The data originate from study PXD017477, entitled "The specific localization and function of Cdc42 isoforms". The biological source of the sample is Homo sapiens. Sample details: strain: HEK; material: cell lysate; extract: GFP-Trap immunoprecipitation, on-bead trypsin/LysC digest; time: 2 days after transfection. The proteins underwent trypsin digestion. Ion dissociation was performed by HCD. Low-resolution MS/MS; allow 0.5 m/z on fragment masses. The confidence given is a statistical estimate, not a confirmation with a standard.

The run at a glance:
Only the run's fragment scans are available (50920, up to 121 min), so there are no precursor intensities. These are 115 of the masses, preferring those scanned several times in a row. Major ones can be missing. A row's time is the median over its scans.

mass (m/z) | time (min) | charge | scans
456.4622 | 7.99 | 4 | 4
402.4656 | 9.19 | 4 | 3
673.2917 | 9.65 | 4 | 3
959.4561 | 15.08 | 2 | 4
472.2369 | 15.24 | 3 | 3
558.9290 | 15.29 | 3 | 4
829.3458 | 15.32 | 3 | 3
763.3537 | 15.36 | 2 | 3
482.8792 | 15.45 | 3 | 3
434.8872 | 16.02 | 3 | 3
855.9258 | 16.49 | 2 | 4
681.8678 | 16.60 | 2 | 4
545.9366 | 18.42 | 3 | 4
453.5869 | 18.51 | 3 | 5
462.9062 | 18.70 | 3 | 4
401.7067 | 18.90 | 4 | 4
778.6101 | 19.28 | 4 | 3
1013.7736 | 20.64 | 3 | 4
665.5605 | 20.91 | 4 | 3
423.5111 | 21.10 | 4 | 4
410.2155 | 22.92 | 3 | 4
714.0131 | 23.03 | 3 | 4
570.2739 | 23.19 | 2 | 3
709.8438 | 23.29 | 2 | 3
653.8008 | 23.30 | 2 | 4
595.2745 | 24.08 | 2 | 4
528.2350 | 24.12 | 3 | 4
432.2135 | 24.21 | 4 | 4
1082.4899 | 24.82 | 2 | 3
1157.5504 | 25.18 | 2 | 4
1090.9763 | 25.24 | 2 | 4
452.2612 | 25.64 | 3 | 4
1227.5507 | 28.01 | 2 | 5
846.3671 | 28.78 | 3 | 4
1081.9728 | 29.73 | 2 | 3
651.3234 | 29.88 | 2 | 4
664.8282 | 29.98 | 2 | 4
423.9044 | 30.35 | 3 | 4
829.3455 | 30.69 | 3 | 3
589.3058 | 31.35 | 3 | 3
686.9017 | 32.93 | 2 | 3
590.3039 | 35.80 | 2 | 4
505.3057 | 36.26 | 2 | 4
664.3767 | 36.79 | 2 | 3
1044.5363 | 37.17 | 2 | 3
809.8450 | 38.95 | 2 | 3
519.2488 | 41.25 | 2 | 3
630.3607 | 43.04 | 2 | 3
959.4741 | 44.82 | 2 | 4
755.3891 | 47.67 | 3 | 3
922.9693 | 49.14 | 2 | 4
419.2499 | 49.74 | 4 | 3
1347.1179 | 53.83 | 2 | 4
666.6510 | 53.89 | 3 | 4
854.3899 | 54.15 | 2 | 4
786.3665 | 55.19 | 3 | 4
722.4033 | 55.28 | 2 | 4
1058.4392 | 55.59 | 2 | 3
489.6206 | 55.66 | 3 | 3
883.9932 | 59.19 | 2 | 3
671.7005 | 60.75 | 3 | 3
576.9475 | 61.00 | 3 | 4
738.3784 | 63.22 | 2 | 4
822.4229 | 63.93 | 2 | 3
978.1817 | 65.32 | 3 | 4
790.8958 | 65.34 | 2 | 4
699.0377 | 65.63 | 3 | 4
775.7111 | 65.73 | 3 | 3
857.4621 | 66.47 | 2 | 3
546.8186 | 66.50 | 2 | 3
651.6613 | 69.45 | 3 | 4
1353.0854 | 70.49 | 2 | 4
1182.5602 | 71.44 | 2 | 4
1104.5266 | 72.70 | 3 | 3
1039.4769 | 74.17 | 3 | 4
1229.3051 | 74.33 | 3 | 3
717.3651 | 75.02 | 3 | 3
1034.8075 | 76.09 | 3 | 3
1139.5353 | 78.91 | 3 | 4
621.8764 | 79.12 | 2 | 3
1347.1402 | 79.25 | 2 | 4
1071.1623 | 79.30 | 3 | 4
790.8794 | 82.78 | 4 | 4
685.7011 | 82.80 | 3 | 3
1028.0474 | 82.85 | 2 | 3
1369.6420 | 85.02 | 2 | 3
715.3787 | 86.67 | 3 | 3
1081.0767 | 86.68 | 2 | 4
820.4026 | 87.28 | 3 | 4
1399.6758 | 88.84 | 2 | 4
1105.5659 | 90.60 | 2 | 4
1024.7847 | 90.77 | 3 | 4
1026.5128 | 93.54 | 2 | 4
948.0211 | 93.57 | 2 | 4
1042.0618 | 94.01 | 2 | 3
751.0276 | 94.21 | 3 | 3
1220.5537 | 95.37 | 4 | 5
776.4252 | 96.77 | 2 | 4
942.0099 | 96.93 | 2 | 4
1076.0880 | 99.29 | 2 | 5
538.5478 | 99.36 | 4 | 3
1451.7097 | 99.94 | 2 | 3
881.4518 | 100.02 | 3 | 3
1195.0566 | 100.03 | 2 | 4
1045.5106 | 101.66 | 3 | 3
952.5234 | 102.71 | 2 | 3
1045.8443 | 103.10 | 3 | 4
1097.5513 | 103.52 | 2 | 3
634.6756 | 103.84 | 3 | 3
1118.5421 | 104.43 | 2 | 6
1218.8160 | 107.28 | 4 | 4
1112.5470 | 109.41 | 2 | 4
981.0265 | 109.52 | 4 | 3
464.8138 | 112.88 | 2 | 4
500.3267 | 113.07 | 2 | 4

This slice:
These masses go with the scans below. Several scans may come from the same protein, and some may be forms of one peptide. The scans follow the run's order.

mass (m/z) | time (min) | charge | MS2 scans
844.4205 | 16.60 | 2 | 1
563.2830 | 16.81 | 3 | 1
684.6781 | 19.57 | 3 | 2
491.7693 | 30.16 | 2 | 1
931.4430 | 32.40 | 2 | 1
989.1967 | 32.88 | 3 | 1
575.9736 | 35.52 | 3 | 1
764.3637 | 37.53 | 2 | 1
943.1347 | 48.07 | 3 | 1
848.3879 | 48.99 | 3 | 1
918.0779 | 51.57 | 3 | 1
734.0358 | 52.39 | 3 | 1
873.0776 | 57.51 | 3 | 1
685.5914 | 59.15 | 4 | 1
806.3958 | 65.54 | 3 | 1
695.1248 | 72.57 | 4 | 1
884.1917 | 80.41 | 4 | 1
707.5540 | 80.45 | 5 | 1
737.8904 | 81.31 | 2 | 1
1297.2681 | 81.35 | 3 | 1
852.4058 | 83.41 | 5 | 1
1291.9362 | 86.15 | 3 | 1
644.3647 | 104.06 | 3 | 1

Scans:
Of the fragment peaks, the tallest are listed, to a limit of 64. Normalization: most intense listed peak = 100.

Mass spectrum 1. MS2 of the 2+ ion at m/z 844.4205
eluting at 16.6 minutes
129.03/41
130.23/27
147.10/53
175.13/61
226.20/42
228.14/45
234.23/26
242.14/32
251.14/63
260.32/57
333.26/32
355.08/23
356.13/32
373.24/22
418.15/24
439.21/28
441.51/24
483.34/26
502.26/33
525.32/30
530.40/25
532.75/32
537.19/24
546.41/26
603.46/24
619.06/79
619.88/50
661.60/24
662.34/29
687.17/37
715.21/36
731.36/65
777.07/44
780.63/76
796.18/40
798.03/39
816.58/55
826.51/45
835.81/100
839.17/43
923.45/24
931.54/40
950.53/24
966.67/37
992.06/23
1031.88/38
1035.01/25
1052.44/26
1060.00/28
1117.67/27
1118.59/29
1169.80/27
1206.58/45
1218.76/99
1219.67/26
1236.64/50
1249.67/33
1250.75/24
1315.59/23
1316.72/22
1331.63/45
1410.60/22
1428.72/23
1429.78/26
What each peak is: {"147.10": "y1", "226.20": "b2", "242.14": "y2-H2O", "260.32": "y2", "373.24": "y3", "439.21": "b4", "502.26": "y4", "780.63": "y14²⁺", "835.81": "parent-H2O²⁺", "1249.67": "y11", "1250.75": "y11 13C", "1315.59": "b12", "1316.72": "b12 13C", "1410.60": "b13-H2O", "1428.72": "b13", "1429.78": "b13 13C"}
Proposed peptides:
  KPNVGCQQDSEELLK, 0.90
Protein: Ubiquitin-like modifier-activating enzyme 6 (UBA6, A0AVT1)

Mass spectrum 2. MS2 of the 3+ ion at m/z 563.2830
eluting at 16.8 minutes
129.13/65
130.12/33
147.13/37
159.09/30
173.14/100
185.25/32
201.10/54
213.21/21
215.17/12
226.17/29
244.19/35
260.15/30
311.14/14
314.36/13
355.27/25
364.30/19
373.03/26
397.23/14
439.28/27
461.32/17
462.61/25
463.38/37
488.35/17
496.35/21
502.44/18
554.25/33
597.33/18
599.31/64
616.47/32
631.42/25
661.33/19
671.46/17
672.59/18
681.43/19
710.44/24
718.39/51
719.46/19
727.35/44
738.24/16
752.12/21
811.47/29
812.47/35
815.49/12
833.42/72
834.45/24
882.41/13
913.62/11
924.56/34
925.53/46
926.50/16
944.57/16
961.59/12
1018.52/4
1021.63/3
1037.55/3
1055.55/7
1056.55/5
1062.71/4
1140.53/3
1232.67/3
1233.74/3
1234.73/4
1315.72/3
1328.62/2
Same neutral mass as scan 1, at another charge and at about the same time. The peaks in common include that scan's b2, b4, b12, y1, y2 and y4.
What each peak is: {"129.13": "y1-H2O", "147.13": "y1", "226.17": "b2", "260.15": "y2", "355.27": "y3-H2O or b7-H2O²⁺", "364.30": "b7²⁺", "439.28": "b4", "496.35": "b5", "502.44": "y4", "599.31": "b6", "616.47": "y11-H2O²⁺", "631.42": "y5", "718.39": "y6", "719.46": "y6 13C", "727.35": "b7", "833.42": "y7", "834.45": "y7 13C", "961.59": "y8", "1232.67": "y11-NH3", "1315.72": "b12"}
Proposed peptides:
  KPNVGCQQDSEELLK, 0.90
Protein: Ubiquitin-like modifier-activating enzyme 6 (UBA6, A0AVT1)

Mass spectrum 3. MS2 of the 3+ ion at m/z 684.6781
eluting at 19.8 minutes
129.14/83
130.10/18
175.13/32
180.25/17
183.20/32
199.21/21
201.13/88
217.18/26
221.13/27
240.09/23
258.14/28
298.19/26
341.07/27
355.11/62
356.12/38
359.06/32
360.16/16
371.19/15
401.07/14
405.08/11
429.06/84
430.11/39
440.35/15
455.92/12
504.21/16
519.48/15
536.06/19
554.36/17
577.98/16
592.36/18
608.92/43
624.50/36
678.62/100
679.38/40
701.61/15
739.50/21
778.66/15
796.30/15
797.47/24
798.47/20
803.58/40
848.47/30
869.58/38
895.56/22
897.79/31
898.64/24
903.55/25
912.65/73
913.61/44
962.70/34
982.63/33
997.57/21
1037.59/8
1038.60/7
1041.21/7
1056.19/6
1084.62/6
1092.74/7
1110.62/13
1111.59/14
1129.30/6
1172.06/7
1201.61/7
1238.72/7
What each peak is: {"175.13": "y1", "240.09": "b2-H2O", "258.14": "b2", "371.19": "y9³⁺", "536.06": "b9²⁺", "554.36": "y4", "592.36": "b10²⁺", "624.50": "y10²⁺", "678.62": "parent-H2O³⁺", "739.50": "y12²⁺", "848.47": "y14²⁺", "869.58": "y7", "897.79": "y15²⁺", "962.70": "y16²⁺", "982.63": "y8", "1092.74": "y9-H2O", "1110.62": "y9"}
Proposed peptides:
  KEVSMDDHKLSLDELHR, 0.80
  EVSMDDHKLSLDELHRK, 0.15
More than one sequence is compatible with the scan.
Protein: Sodium/potassium-transporting ATPase subunit alpha-1 (ATP1A1, P05023), if the peptide is right

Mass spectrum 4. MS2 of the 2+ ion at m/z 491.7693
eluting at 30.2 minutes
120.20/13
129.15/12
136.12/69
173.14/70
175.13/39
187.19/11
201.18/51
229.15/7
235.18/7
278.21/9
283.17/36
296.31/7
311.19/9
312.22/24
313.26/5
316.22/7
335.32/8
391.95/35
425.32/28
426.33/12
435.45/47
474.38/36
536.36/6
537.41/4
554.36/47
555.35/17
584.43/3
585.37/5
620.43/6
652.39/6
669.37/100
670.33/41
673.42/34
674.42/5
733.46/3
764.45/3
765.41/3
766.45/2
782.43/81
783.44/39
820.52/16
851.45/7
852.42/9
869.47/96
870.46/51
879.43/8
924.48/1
What each peak is: {"173.14": "a2", "175.13": "y1", "201.18": "b2", "296.31": "b3-H2O", "312.22": "y2", "335.32": "y5²⁺", "391.95": "y6²⁺", "425.32": "y3", "435.45": "y7²⁺", "536.36": "y4-H2O", "554.36": "y4", "555.35": "y4 13C", "652.39": "y5-NH3", "669.37": "y5", "670.33": "y5 13C", "764.45": "y6-H2O", "765.41": "y6-NH3", "782.43": "y6", "783.44": "y6 13C", "851.45": "y7-H2O", "852.42": "y7-NH3", "869.47": "y7", "870.46": "y7 13C"}
Proposed peptides:
  LSLDELHR, 0.99
Protein: Sodium/potassium-transporting ATPase subunit alpha-1 (ATP1A1, P05023)

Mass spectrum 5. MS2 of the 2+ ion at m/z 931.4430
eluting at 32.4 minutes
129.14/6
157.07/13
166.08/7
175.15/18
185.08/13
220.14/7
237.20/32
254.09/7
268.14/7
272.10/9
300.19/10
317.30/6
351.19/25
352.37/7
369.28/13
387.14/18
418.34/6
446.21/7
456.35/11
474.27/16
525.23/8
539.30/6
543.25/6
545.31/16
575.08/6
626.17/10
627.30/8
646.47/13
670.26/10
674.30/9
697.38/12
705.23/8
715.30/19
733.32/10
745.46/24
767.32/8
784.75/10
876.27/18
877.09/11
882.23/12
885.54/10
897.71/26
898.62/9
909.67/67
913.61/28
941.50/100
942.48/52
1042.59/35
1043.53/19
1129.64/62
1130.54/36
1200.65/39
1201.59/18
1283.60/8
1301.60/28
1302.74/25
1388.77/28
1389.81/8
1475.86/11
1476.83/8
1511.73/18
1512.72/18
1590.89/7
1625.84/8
What each peak is: {"157.07": "a2 or y1-H2O", "175.15": "y1", "185.08": "b2", "254.09": "b3-H2O", "272.10": "b3", "369.28": "b4-H2O", "387.14": "b4", "446.21": "a5", "474.27": "b5", "543.25": "b6-H2O", "545.31": "y4", "674.30": "y5", "715.30": "b8-H2O", "733.32": "b8", "745.46": "y6", "941.50": "y8", "942.48": "y8 13C", "1042.59": "y9", "1043.53": "y9 13C", "1129.64": "y10", "1130.54": "y10 13C", "1200.65": "y11", "1201.59": "y11 13C", "1283.60": "y12-H2O", "1301.60": "y12", "1302.74": "y12 13C", "1388.77": "y13", "1389.81": "y13 13C", "1475.86": "y14", "1476.83": "y14 13C", "1590.89": "y15"}
Proposed peptides:
  SPSDSSTASTPVAEQIER, 0.99
Protein: Drebrin (DBN1, Q16643)

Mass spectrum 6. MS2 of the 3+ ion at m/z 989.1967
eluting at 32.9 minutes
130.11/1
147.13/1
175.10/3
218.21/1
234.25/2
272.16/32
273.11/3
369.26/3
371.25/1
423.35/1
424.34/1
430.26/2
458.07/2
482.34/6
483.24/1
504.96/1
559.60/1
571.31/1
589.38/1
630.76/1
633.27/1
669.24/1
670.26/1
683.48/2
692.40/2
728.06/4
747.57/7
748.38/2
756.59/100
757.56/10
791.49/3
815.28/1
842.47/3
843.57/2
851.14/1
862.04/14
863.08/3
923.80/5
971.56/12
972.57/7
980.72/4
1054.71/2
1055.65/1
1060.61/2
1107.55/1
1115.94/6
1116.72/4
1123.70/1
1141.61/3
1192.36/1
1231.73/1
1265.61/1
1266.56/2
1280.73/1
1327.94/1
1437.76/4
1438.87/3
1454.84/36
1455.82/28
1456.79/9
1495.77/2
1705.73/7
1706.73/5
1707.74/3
What each peak is: no assignments
Proposed peptides: unidentified

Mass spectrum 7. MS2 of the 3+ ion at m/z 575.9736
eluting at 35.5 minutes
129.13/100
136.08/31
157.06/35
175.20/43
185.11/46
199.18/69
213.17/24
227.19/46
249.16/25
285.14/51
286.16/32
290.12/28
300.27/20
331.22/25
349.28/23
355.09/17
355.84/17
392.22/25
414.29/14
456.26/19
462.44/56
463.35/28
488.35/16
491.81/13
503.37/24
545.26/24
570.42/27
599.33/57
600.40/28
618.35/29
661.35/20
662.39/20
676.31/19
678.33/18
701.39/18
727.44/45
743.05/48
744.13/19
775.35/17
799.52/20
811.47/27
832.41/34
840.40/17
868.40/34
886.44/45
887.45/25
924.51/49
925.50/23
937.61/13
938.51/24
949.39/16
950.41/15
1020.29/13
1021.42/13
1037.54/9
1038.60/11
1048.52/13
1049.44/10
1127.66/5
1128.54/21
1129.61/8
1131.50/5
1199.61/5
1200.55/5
What each peak is: {"157.06": "y1-H2O", "175.20": "y1", "331.22": "y3-H2O", "349.28": "y3", "414.29": "b4", "462.44": "y4", "599.33": "y5", "701.39": "b7", "727.44": "y6", "743.05": "y14²⁺", "799.52": "y15²⁺", "840.40": "y7", "886.44": "b9", "887.45": "b9 13C", "1127.66": "b11", "1128.54": "y10", "1129.61": "y10 13C", "1199.61": "y11"}
Proposed peptides:
  KIGDLACANIQHLSSR, 0.90
Protein: FAST kinase domain-containing protein 5, mitochondrial (FASTKD5, Q7L8L6)

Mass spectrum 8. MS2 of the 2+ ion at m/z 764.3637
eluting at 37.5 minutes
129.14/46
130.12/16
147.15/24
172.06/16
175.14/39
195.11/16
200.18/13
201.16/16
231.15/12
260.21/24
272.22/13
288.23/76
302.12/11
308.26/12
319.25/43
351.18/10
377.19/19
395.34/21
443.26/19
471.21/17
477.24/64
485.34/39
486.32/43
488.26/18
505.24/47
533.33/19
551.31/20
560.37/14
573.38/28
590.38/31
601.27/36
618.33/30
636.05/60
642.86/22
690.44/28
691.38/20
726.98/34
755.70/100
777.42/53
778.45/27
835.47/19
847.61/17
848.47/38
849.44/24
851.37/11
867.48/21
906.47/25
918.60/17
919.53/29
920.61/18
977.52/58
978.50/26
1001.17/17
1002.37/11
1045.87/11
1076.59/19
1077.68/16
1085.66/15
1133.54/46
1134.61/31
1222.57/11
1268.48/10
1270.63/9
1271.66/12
What each peak is: {"175.14": "y1", "288.23": "y2", "377.19": "b3-H2O", "395.34": "b3", "533.33": "b5-H2O", "551.31": "b5", "636.05": "y12²⁺", "755.70": "parent-H2O²⁺", "835.47": "y7", "906.47": "y8", "977.52": "y9", "1076.59": "y10", "1077.68": "y10 13C", "1133.54": "y11", "1134.61": "y11 13C", "1222.57": "b12-H2O", "1270.63": "y12"}
Proposed peptides:
  EQHGVAASCLEDLR, 0.90
Protein: DNA fragmentation factor subunit alpha (DFFA, O00273)

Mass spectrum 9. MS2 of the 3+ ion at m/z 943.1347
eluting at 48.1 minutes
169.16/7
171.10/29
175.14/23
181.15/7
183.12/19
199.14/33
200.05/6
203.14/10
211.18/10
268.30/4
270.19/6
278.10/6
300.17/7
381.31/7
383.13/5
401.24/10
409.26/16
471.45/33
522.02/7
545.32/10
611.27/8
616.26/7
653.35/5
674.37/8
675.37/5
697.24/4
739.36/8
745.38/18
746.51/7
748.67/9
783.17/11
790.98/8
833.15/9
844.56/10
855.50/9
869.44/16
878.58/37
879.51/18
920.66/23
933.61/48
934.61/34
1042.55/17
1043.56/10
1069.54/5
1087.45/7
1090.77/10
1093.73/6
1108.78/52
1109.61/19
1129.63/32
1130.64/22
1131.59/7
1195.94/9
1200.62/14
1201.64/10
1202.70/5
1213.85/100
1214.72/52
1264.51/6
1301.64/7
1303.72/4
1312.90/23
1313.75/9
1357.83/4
What each peak is: {"175.14": "y1", "203.14": "b2", "300.17": "b3", "383.13": "b4-H2O", "401.24": "b4", "471.45": "y8²⁺", "522.02": "y9²⁺", "545.32": "y4", "611.27": "b6", "674.37": "y5", "739.36": "y21³⁺", "745.38": "y6", "746.51": "y6 13C", "844.56": "y7", "1042.55": "y9", "1043.56": "y9 13C", "1108.78": "y21²⁺", "1129.63": "y10", "1130.64": "y10 13C", "1200.62": "y11", "1201.64": "y11 13C", "1213.85": "y23²⁺", "1301.64": "y12", "1303.72": "y25-H2O²⁺", "1312.90": "y25²⁺"}
Proposed peptides:
  MAPTPIPTRSPSDSSTASTPVAEQIER at M+1, 0.90
Protein: Drebrin (DBN1, Q16643)

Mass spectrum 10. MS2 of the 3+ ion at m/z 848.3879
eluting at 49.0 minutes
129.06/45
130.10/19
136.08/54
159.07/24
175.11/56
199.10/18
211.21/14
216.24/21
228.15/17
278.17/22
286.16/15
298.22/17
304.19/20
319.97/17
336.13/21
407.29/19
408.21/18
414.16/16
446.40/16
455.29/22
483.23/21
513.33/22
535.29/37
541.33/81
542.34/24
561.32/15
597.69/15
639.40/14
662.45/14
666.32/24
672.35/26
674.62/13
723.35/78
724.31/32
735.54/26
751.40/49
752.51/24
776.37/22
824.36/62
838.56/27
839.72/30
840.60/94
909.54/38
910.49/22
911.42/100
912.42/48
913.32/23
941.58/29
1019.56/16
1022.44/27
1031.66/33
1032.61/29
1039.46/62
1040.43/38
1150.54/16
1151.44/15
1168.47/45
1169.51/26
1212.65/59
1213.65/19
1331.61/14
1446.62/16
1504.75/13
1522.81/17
What each peak is: {"129.06": "b2²⁺", "136.08": "imm(Y)", "175.11": "y1", "228.15": "a2", "278.17": "y2", "319.97": "b6²⁺", "407.29": "y3", "455.29": "b9²⁺", "513.33": "a5", "535.29": "y4", "541.33": "b5", "542.34": "b5 13C", "666.32": "y5", "723.35": "y6", "724.31": "y6 13C", "751.40": "b7", "752.51": "b7 13C", "824.36": "y7", "838.56": "b8", "909.54": "b9", "910.49": "b9 13C", "911.42": "y8", "912.42": "y8 13C", "1022.44": "y9-NH3", "1039.46": "y9", "1040.43": "y9 13C", "1150.54": "y10-H2O", "1168.47": "y10", "1169.51": "y10 13C", "1212.65": "b12", "1213.65": "b12 13C", "1331.61": "y11", "1446.62": "y12", "1504.75": "b14"}
Proposed peptides:
  VRDGLPLSASTDYEQSTGMQECR, 0.90
Protein: Vesicle-trafficking protein SEC22a (SEC22A, Q96IW7)

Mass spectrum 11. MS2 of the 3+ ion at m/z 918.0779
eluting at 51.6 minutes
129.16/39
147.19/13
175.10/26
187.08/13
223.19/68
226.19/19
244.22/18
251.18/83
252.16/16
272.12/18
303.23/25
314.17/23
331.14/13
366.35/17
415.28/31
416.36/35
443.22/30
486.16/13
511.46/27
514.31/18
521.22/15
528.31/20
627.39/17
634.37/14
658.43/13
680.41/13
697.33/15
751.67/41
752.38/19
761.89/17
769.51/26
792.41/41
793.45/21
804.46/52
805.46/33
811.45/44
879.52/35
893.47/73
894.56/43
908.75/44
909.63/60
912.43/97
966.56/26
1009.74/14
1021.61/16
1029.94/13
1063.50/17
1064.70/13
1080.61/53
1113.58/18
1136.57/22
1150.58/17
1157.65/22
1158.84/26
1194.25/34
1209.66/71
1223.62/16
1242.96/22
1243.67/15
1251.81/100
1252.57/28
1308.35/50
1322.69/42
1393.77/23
What each peak is: {"175.10": "y1", "223.19": "a2", "251.18": "b2", "272.12": "y2-NH3", "366.35": "b3", "511.46": "y9²⁺", "521.22": "y4", "634.37": "y5", "752.38": "b7", "792.41": "y7", "793.45": "y7 13C", "893.47": "y8", "894.56": "y8 13C", "912.43": "parent-H2O³⁺", "1009.74": "b20²⁺", "1021.61": "y9", "1136.57": "y10", "1158.84": "y22²⁺", "1194.25": "y23²⁺", "1223.62": "y11", "1251.81": "y24²⁺", "1308.35": "y25²⁺"}
Proposed peptides:
  HLDACE[-18.0106]TM[+15.9949]GNATAICSDKTGTLTMNR, 0.10
  HLDACET[-18.0106]M[+15.9949]GNATAICSDKTGTLTMNR, 0.10
  HLDACETM[+15.9949]GNATAICS[-18.0106]DKTGTLTMNR, 0.05
Too few site-determining ions to place the modification firmly.
Protein: Plasma membrane calcium-transporting ATPase 1 (ATP2B1, P20020) (or a close relative), if the peptide is right

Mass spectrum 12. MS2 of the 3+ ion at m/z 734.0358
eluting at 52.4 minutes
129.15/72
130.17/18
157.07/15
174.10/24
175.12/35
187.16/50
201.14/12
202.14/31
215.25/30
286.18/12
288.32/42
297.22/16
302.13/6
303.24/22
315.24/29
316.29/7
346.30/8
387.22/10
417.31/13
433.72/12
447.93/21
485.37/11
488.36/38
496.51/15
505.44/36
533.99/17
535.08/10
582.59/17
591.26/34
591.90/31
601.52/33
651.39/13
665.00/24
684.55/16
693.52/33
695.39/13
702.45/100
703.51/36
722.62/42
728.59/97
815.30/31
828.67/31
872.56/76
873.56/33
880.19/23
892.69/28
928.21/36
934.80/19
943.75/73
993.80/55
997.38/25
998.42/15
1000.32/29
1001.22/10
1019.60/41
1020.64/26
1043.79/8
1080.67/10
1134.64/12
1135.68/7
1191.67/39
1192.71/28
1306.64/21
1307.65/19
What each peak is: {"157.07": "y1-H2O", "174.10": "a2", "175.12": "y1", "202.14": "b2", "288.32": "y2", "297.22": "b3-H2O", "315.24": "b3", "417.31": "y3", "447.93": "b8²⁺", "488.36": "y4", "505.44": "b9²⁺", "533.99": "b10²⁺ or b15³⁺", "591.26": "b11²⁺", "601.52": "y5", "665.00": "b12²⁺", "693.52": "b13²⁺", "702.45": "y6", "703.51": "y6 13C", "722.62": "y13²⁺", "815.30": "y15²⁺", "872.56": "y8", "873.56": "y8 13C", "892.69": "b17²⁺", "943.75": "y17²⁺", "1000.32": "y18²⁺", "1019.60": "y9", "1020.64": "y9 13C", "1043.79": "y19²⁺", "1134.64": "y10", "1135.68": "y10 13C", "1191.67": "y11", "1192.71": "y11 13C", "1306.64": "y12", "1307.65": "y12 13C"}
Proposed peptides:
  NSLKEANHDGDFGITLAELR, 0.99
Protein: Plasma membrane calcium-transporting ATPase 1 (ATP2B1, P20020)

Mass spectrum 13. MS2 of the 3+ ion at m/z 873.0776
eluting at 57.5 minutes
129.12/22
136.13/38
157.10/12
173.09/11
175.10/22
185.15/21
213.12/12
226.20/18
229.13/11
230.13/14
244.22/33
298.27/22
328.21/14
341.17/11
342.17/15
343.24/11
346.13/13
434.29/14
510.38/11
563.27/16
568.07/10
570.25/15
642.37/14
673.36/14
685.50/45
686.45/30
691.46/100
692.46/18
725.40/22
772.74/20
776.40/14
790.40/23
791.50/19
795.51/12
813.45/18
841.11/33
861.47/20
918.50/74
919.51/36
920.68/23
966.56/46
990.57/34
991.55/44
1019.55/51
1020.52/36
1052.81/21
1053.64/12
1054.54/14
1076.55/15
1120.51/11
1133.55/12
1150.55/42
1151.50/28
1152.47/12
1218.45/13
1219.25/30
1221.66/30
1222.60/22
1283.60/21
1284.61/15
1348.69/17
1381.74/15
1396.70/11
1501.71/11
What each peak is: {"157.10": "y1-H2O", "175.10": "y1", "434.29": "y3", "510.38": "y9²⁺", "563.27": "y4", "642.37": "b14²⁺", "673.36": "y5-H2O", "691.46": "y5", "692.46": "y5 13C", "725.40": "b16-H2O²⁺", "790.40": "y6", "795.51": "b8", "861.47": "y7", "918.50": "y8", "919.51": "y8 13C", "1019.55": "y9", "1020.52": "y9 13C", "1054.54": "b11", "1133.55": "y23²⁺ or y10-NH3", "1150.55": "y10", "1151.50": "y10 13C", "1221.66": "y11", "1222.60": "y11 13C", "1283.60": "b14", "1284.61": "b14 13C", "1396.70": "b15"}
Proposed peptides:
  LTHIGSGEMGAGDGLAMTGAVQEQMR, 0.99
Protein: CDC42 small effector protein 1 (CDC42SE1, Q9NRR8)

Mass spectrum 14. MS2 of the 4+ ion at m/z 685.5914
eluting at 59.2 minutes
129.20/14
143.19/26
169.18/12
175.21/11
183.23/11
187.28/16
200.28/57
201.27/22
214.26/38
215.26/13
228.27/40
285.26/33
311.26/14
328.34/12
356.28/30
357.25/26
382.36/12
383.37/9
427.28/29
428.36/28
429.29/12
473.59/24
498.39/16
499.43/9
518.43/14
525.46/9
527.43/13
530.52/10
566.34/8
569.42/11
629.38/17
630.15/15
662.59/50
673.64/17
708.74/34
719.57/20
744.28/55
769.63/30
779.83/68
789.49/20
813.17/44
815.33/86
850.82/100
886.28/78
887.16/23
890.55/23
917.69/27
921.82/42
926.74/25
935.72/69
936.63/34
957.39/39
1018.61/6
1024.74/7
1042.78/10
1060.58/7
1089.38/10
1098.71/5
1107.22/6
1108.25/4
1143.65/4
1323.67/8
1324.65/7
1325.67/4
What each peak is: {"175.21": "y1", "200.28": "a2", "228.27": "b2", "518.43": "y4", "527.43": "b5", "662.59": "y12²⁺", "708.74": "b14²⁺", "769.63": "y14²⁺", "789.49": "y7", "813.17": "y15²⁺", "890.55": "y8", "926.74": "y18-H2O²⁺", "935.72": "y18²⁺", "1018.61": "y9", "1042.78": "y20²⁺", "1107.22": "y21²⁺", "1323.67": "y12", "1324.65": "y12 13C"}
Proposed peptides:
  NLEAVETLGSTSTICSDKTGTLTQNR, 0.90
Protein: Sodium/potassium-transporting ATPase subunit alpha-1 (ATP1A1, P05023) (or a close relative)

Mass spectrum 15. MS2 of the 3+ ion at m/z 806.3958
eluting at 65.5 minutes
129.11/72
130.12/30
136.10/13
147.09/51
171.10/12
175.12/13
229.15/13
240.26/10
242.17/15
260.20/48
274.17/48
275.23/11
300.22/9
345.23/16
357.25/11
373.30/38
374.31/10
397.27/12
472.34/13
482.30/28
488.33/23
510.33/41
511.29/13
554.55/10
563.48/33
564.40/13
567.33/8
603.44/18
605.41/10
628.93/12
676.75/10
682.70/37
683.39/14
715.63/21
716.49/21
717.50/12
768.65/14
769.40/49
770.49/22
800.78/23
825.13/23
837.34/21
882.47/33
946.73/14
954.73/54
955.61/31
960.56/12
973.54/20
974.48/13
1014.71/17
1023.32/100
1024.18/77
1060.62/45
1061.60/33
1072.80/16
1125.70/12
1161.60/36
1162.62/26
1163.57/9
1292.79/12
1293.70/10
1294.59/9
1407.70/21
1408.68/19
What each peak is: {"129.11": "y1-H2O", "147.09": "y1 or a2", "175.12": "b2", "242.17": "y2-H2O", "260.20": "y2", "274.17": "b3", "345.23": "a4", "373.30": "y3", "374.31": "y3 13C", "482.30": "a5 or b14³⁺", "488.33": "y4", "510.33": "b5", "511.29": "b5 13C", "554.55": "b11-H2O²⁺", "563.48": "b11²⁺", "567.33": "b6", "603.44": "y5", "628.93": "b12²⁺", "682.70": "y18³⁺ or b19³⁺", "715.63": "y19³⁺", "716.49": "y6", "717.50": "y6 13C", "768.65": "y13²⁺", "769.40": "b8", "770.49": "b8 13C", "800.78": "parent-H2O³⁺", "825.13": "y14²⁺", "882.47": "b9 or y15²⁺", "954.73": "y17²⁺", "973.54": "y8", "974.48": "y8 13C", "1023.32": "y18²⁺ or b19²⁺", "1060.62": "y9", "1061.60": "y9 13C", "1072.80": "y19²⁺", "1125.70": "b11", "1161.60": "y10", "1162.62": "y10 13C", "1292.79": "y11", "1293.70": "y11 13C", "1407.70": "y12", "1408.68": "y12 13C"}
Proposed peptides:
  ACVVHGSDLKDMTSEQLDDILK, 0.90
Protein: Sodium/potassium-transporting ATPase subunit alpha-1 (ATP1A1, P05023)

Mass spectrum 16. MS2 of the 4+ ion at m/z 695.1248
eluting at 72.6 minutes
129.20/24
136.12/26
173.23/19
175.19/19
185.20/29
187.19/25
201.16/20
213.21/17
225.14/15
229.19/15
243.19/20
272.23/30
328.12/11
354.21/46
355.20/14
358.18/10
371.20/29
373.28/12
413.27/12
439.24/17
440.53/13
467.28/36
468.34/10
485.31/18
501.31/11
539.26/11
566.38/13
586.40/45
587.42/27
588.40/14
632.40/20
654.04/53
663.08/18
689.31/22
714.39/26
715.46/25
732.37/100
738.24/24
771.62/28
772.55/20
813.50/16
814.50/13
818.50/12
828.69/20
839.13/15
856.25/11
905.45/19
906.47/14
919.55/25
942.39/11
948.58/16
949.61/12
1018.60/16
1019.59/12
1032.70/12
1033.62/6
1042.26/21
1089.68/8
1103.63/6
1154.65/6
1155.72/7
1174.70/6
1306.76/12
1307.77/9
What each peak is: {"175.19": "y1", "187.19": "y3²⁺", "225.14": "b2", "354.21": "b3", "355.20": "b3 13C", "373.28": "y3", "439.24": "a4", "467.28": "b4", "468.34": "b4 13C", "501.31": "y4", "566.38": "b5", "654.04": "y11²⁺", "732.37": "y19-H2O³⁺", "738.24": "y19³⁺", "828.69": "y14²⁺", "1042.26": "y18²⁺", "1306.76": "y11", "1307.77": "y11 13C"}
Proposed peptides:
  (-17.03)-QLELVEPSGWIHVPLTDNHKKPTR, 0.99
Protein: Anaphase-promoting complex subunit 10 (ANAPC10, Q9UM13)

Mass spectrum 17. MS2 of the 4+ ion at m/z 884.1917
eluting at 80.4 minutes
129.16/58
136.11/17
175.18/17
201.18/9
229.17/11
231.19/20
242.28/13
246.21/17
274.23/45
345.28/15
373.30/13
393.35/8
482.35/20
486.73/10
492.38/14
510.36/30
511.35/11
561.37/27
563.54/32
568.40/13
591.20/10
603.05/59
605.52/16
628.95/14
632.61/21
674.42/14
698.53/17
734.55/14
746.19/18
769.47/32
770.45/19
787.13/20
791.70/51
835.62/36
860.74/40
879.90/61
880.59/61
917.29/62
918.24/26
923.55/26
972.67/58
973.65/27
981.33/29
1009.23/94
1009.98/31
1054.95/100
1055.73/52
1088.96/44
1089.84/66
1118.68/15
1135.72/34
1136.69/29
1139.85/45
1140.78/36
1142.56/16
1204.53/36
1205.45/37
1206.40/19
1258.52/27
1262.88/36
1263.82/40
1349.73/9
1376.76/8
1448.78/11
Compared with scan 15, this peptide measures about 1116.57 Da heavier. Shared peaks include that scan's b3, b5, b8, b11²⁺ and b12²⁺. Moved by the same mass: that scan's y2 to 1376.76 (y11 here).
What each peak is: {"136.11": "imm(Y)", "175.18": "b2 or y1", "229.17": "y2-NH3", "246.21": "y2 or a3", "274.23": "b3", "345.28": "a4", "373.30": "b4", "393.35": "y3", "482.35": "a5", "492.38": "y4", "510.36": "b5", "511.35": "b5 13C", "563.54": "b11²⁺", "568.40": "y9²⁺ or b16³⁺", "605.52": "y5", "628.95": "b12²⁺", "632.61": "y10²⁺", "734.55": "y6", "769.47": "b8", "770.45": "b8 13C", "835.62": "y7", "860.74": "y14²⁺", "879.90": "parent-H2O⁴⁺", "917.29": "y15²⁺", "972.67": "y8", "973.65": "y8 13C", "981.33": "y16²⁺", "1009.23": "y26³⁺", "1054.95": "y27³⁺", "1088.96": "y18²⁺", "1118.68": "y9-NH3", "1135.72": "y9", "1136.69": "y9 13C", "1139.85": "y19²⁺", "1205.45": "y20²⁺", "1262.88": "y21²⁺", "1263.82": "y10", "1376.76": "y11"}
Proposed peptides:
  ACVVHGSDLKDMTSEQLDDILKYHTEIVFAR, 0.90
Protein: Sodium/potassium-transporting ATPase subunit alpha-1 (ATP1A1, P05023)

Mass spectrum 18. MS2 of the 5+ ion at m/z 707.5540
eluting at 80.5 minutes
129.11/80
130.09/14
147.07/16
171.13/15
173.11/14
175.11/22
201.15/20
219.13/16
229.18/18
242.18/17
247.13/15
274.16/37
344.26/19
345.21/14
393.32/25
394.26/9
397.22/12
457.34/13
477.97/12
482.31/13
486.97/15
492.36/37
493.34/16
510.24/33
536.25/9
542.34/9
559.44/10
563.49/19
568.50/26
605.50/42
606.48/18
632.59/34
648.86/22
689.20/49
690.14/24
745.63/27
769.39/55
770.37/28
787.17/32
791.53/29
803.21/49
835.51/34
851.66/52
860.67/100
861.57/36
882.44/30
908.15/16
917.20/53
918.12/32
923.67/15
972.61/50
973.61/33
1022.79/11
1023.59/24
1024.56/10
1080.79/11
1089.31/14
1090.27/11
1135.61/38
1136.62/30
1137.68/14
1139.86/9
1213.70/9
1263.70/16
The same neutral mass as scan 17, in a different charge state and at about the same time. Recurring here: scan 17's y8, y9, y10, y10²⁺, y14²⁺, y15²⁺, y18²⁺ and y19²⁺.
What each peak is: {"147.07": "a2", "175.11": "b2 or y1", "229.18": "y2-NH3", "274.16": "b3", "393.32": "y3", "394.26": "y3 13C", "482.31": "a5", "486.97": "y8²⁺", "492.36": "y4", "493.34": "y4 13C", "510.24": "b5", "563.49": "b11²⁺", "568.50": "y9²⁺", "605.50": "y5", "606.48": "y5 13C", "632.59": "y10²⁺", "689.20": "y11²⁺", "745.63": "y12²⁺", "769.39": "b8", "770.37": "b8 13C", "787.17": "b15²⁺", "803.21": "y13²⁺", "835.51": "y7", "851.66": "b16²⁺", "860.67": "y14²⁺", "882.44": "b9", "908.15": "b17²⁺ or y15-H2O²⁺", "917.20": "y15²⁺", "972.61": "y8", "973.61": "y8 13C", "1089.31": "y18²⁺", "1135.61": "y9", "1136.62": "y9 13C", "1139.86": "y19²⁺", "1263.70": "y10"}
Proposed peptides:
  ACVVHGSDLKDMTSEQLDDILKYHTEIVFAR, 0.90
Protein: Sodium/potassium-transporting ATPase subunit alpha-1 (ATP1A1, P05023)

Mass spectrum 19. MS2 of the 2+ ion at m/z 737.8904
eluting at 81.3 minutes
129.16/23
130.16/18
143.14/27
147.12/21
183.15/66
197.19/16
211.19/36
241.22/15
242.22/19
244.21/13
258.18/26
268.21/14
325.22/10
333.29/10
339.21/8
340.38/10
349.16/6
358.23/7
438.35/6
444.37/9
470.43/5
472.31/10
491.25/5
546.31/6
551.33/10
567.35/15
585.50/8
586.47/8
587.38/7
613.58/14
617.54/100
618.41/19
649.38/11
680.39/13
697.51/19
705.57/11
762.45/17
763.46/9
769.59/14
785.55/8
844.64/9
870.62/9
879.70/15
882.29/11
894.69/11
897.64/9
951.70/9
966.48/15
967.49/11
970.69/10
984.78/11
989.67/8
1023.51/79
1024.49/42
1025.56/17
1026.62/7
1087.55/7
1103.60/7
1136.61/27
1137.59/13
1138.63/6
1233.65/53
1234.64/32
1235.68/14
What each peak is: {"129.16": "y1-H2O", "143.14": "b2", "147.12": "y1", "242.22": "b3", "244.21": "y2-H2O", "333.29": "y3", "339.21": "b4", "491.25": "b6-H2O", "546.31": "y5", "617.54": "y12²⁺", "649.38": "y6", "762.45": "y7", "763.46": "y7 13C", "966.48": "y9", "967.49": "y9 13C", "1023.51": "y10", "1024.49": "y10 13C", "1136.61": "y11", "1137.59": "y11 13C", "1233.65": "y12", "1234.64": "y12 13C"}
Proposed peptides:
  AAVPLGGFLCNVADK, 0.90
Protein: FAST kinase domain-containing protein 5, mitochondrial (FASTKD5, Q7L8L6)

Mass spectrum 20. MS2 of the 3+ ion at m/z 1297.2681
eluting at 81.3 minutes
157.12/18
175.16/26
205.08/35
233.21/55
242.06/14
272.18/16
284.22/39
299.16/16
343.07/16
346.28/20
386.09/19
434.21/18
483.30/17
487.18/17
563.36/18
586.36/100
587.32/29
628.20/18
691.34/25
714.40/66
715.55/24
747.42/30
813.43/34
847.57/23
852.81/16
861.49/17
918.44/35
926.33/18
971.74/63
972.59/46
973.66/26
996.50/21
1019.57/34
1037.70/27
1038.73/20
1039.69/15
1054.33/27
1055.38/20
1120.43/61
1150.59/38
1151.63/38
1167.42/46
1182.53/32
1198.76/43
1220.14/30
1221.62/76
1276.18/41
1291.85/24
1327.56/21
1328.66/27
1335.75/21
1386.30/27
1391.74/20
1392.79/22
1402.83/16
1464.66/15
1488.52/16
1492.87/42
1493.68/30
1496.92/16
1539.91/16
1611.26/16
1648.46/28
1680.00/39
Relative to scan 13, the neutral mass is about 1272.57 Da heavier. The peaks in common include that scan's y3, y4, y5, y7, y8, y9, y10 and y11.
What each peak is: {"157.12": "y1-H2O", "175.16": "y1", "205.08": "a2", "233.21": "b2", "346.28": "b3 or y5²⁺", "434.21": "y3", "563.36": "y4", "691.34": "y5", "861.49": "y7", "918.44": "y8", "1019.57": "y9", "1120.43": "y32³⁺ or b10", "1150.59": "y10", "1182.53": "y34³⁺", "1220.14": "y35³⁺", "1221.62": "y11", "1391.74": "y13", "1392.79": "y13 13C", "1680.00": "y32²⁺"}
Proposed peptides:
  TMIGEPMNFVHLTHIGSGEM(+15.99)GAGDGLAMTGAVQEQMR, 0.55
  TMIGEPM(+15.99)NFVHLTHIGSGEMGAGDGLAMTGAVQEQMR, 0.35
Too few site-determining ions to place the modification firmly.
Protein: CDC42 small effector protein 1 (CDC42SE1, Q9NRR8)

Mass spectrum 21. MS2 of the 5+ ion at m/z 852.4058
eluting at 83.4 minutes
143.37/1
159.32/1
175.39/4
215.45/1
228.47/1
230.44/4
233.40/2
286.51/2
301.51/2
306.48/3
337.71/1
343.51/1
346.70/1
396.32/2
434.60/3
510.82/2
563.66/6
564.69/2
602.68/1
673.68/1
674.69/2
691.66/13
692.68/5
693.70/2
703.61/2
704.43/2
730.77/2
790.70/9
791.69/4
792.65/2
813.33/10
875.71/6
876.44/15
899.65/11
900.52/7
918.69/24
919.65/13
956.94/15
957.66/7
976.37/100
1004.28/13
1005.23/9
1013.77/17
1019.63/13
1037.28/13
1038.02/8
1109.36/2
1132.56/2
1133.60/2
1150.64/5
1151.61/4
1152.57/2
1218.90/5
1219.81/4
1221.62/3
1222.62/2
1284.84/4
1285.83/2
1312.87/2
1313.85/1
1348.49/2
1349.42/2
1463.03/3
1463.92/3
Against scan 13, this peptide measures about 1640.78 Da heavier. Recurring here: scan 13's y3, y4, y5, y6, y8, y9, y10 and y11. Moved by the same mass, divided by the ion's charge: scan 13's b14²⁺ to 1463.03 (b28²⁺ here).
What each peak is: {"175.39": "y1", "306.48": "y2", "434.60": "y3", "563.66": "y4", "564.69": "y4 13C", "691.66": "y5", "692.68": "y5 13C", "790.70": "y6", "791.69": "y6 13C", "918.69": "y8", "919.65": "y8 13C", "956.94": "b27³⁺", "1013.77": "b9", "1019.63": "y9", "1037.28": "b30³⁺", "1150.64": "y10", "1151.61": "y10 13C", "1218.90": "b22²⁺", "1221.62": "y11", "1222.62": "y11 13C", "1463.03": "b28²⁺"}
Proposed peptides:
  IDRTMIGEPMNFVHLTHIGSGEMGAGDGLAMTGAVQEQMR, 0.98
Protein: CDC42 small effector protein 1 (CDC42SE1, Q9NRR8)

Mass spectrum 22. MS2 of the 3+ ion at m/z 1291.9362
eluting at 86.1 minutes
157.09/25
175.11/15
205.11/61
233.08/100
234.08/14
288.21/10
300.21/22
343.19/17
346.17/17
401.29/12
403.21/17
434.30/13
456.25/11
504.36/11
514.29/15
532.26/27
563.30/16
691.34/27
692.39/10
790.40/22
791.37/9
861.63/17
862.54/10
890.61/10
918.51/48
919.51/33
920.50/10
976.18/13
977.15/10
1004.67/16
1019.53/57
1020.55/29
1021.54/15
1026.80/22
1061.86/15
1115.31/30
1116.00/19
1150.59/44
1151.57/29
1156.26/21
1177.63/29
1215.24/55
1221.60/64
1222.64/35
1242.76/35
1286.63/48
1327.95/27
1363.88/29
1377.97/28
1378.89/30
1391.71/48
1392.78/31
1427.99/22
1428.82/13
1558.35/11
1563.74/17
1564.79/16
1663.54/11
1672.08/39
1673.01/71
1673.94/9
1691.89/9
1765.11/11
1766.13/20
Compared with scan 21, the neutral mass is about 384.21 Da lighter. The peaks in common include scan 21's y3, y4, y5, y6, y8, y9, y10 and y11. Moved by the same mass, divided by the ion's charge: scan 21's b22²⁺ to 1026.80 (b19²⁺ here).
What each peak is: {"157.09": "y1-H2O", "175.11": "y1", "205.11": "a2", "233.08": "b2", "288.21": "y2-H2O", "346.17": "b3", "403.21": "b4", "434.30": "y3", "514.29": "b5-H2O", "532.26": "b5", "563.30": "y4", "691.34": "y5", "692.39": "y5 13C", "790.40": "y6", "791.37": "y6 13C", "861.63": "b15²⁺ or y7", "918.51": "y8", "919.51": "y8 13C", "1019.53": "y9", "1020.55": "y9 13C", "1026.80": "b19²⁺", "1061.86": "b32³⁺", "1150.59": "y10", "1151.57": "y10 13C", "1156.26": "b22²⁺", "1221.60": "y11", "1222.64": "y11 13C", "1377.97": "y27²⁺", "1391.71": "y13", "1392.78": "y13 13C", "1563.74": "y15", "1564.79": "y15 13C", "1672.08": "y32²⁺", "1691.89": "y17", "1765.11": "y34²⁺"}
Proposed peptides:
  TMIGEPMNFVHLTHIGSGEMGAGDGLAMTGAVQEQMR, 0.99
Protein: CDC42 small effector protein 1 (CDC42SE1, Q9NRR8)

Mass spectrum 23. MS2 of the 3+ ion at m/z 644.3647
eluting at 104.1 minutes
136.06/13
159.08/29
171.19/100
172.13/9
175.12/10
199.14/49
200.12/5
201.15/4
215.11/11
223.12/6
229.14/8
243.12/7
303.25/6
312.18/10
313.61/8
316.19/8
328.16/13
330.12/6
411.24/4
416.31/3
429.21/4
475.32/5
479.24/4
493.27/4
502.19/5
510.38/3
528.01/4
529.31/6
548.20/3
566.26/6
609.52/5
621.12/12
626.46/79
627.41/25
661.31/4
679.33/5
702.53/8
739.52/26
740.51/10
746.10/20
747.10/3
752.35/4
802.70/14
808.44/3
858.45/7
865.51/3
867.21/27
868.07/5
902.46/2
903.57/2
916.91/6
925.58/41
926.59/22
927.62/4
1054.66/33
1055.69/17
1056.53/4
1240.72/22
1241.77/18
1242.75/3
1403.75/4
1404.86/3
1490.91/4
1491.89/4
What each peak is: {"136.06": "imm(Y)", "159.08": "imm(W)", "171.19": "a2", "175.12": "y1", "199.14": "b2", "303.25": "y2", "328.16": "b3", "416.31": "y3", "510.38": "b5-H2O", "528.01": "y8²⁺", "529.31": "y4", "621.12": "y9²⁺", "626.46": "y5", "627.41": "y5 13C", "702.53": "y10²⁺", "739.52": "y6", "740.51": "y6 13C", "746.10": "y11²⁺", "802.70": "y12²⁺", "867.21": "y13²⁺", "925.58": "y7", "926.59": "y7 13C", "1054.66": "y8", "1055.69": "y8 13C", "1240.72": "y9", "1241.77": "y9 13C", "1403.75": "y10", "1404.86": "y10 13C", "1490.91": "y11", "1491.89": "y11 13C"}
Proposed peptides:
  VVELSYWEWLPLLKR, 0.99
Protein: FAST kinase domain-containing protein 5, mitochondrial (FASTKD5, Q7L8L6)

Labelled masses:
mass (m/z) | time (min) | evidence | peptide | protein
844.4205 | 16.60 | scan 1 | KPNVGCQQDSEELLK | UBA6
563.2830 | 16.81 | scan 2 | KPNVGCQQDSEELLK | UBA6
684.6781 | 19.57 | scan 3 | KEVSMDDHKLSLDELHR (uncertain) | ATP1A1, if the peptide is right
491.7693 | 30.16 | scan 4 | LSLDELHR | ATP1A1
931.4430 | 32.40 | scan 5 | SPSDSSTASTPVAEQIER | DBN1
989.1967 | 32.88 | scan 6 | unknown | -
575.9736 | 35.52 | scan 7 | KIGDLACANIQHLSSR | FASTKD5
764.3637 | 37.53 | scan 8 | EQHGVAASCLEDLR | DFFA
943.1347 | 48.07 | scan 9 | MAPTPIPTRSPSDSSTASTPVAEQIER at M+1 | DBN1
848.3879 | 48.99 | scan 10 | VRDGLPLSASTDYEQSTGMQECR | SEC22A
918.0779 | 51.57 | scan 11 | HLDACE[-18.0106]TM[+15.9949]GNATAICSDKTGTLTMNR (only a guess) | ATP2B1 (or a close relative), if the peptide is right
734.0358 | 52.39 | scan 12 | NSLKEANHDGDFGITLAELR | ATP2B1
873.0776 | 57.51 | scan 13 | LTHIGSGEMGAGDGLAMTGAVQEQMR | CDC42SE1
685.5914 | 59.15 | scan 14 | NLEAVETLGSTSTICSDKTGTLTQNR | ATP1A1 (or a close relative)
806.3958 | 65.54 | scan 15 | ACVVHGSDLKDMTSEQLDDILK | ATP1A1
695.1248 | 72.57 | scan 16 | (-17.03)-QLELVEPSGWIHVPLTDNHKKPTR | ANAPC10
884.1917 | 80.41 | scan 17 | ACVVHGSDLKDMTSEQLDDILKYHTEIVFAR | ATP1A1
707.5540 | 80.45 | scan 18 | ACVVHGSDLKDMTSEQLDDILKYHTEIVFAR | ATP1A1
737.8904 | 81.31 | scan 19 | AAVPLGGFLCNVADK | FASTKD5
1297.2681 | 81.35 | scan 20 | TMIGEPMNFVHLTHIGSGEM(+15.99)GAGDGLAMTGAVQEQMR (site uncertain) | CDC42SE1
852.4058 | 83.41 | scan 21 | IDRTMIGEPMNFVHLTHIGSGEMGAGDGLAMTGAVQEQMR | CDC42SE1
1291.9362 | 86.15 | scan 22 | TMIGEPMNFVHLTHIGSGEMGAGDGLAMTGAVQEQMR | CDC42SE1
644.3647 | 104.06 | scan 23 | VVELSYWEWLPLLKR | FASTKD5

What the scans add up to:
- Scans 4, 14, 15, 17 and 18: 4 peptides of Sodium/potassium-transporting ATPase subunit alpha-1 (ATP1A1, P05023). These scans cover residues 46-53, 360-385 and 662-692 of its 1023 residues. 1 of the peptides could also come from a close relative. Scan 3 may belong here too.
- Scans 5 and 9: 2 peptides of Drebrin (DBN1, Q16643). These scans cover residues 328-354 of its 649 residues.
- Scans 7, 19 and 23: 3 peptides of FAST kinase domain-containing protein 5, mitochondrial (FASTKD5, Q7L8L6). These scans cover residues 339-354, 661-675 and 732-746 of its 764 residues.
- Scans 13, 20, 21 and 22: 3 peptides of CDC42 small effector protein 1 (CDC42SE1, Q9NRR8). These scans cover residues 25-64 of its 79 residues.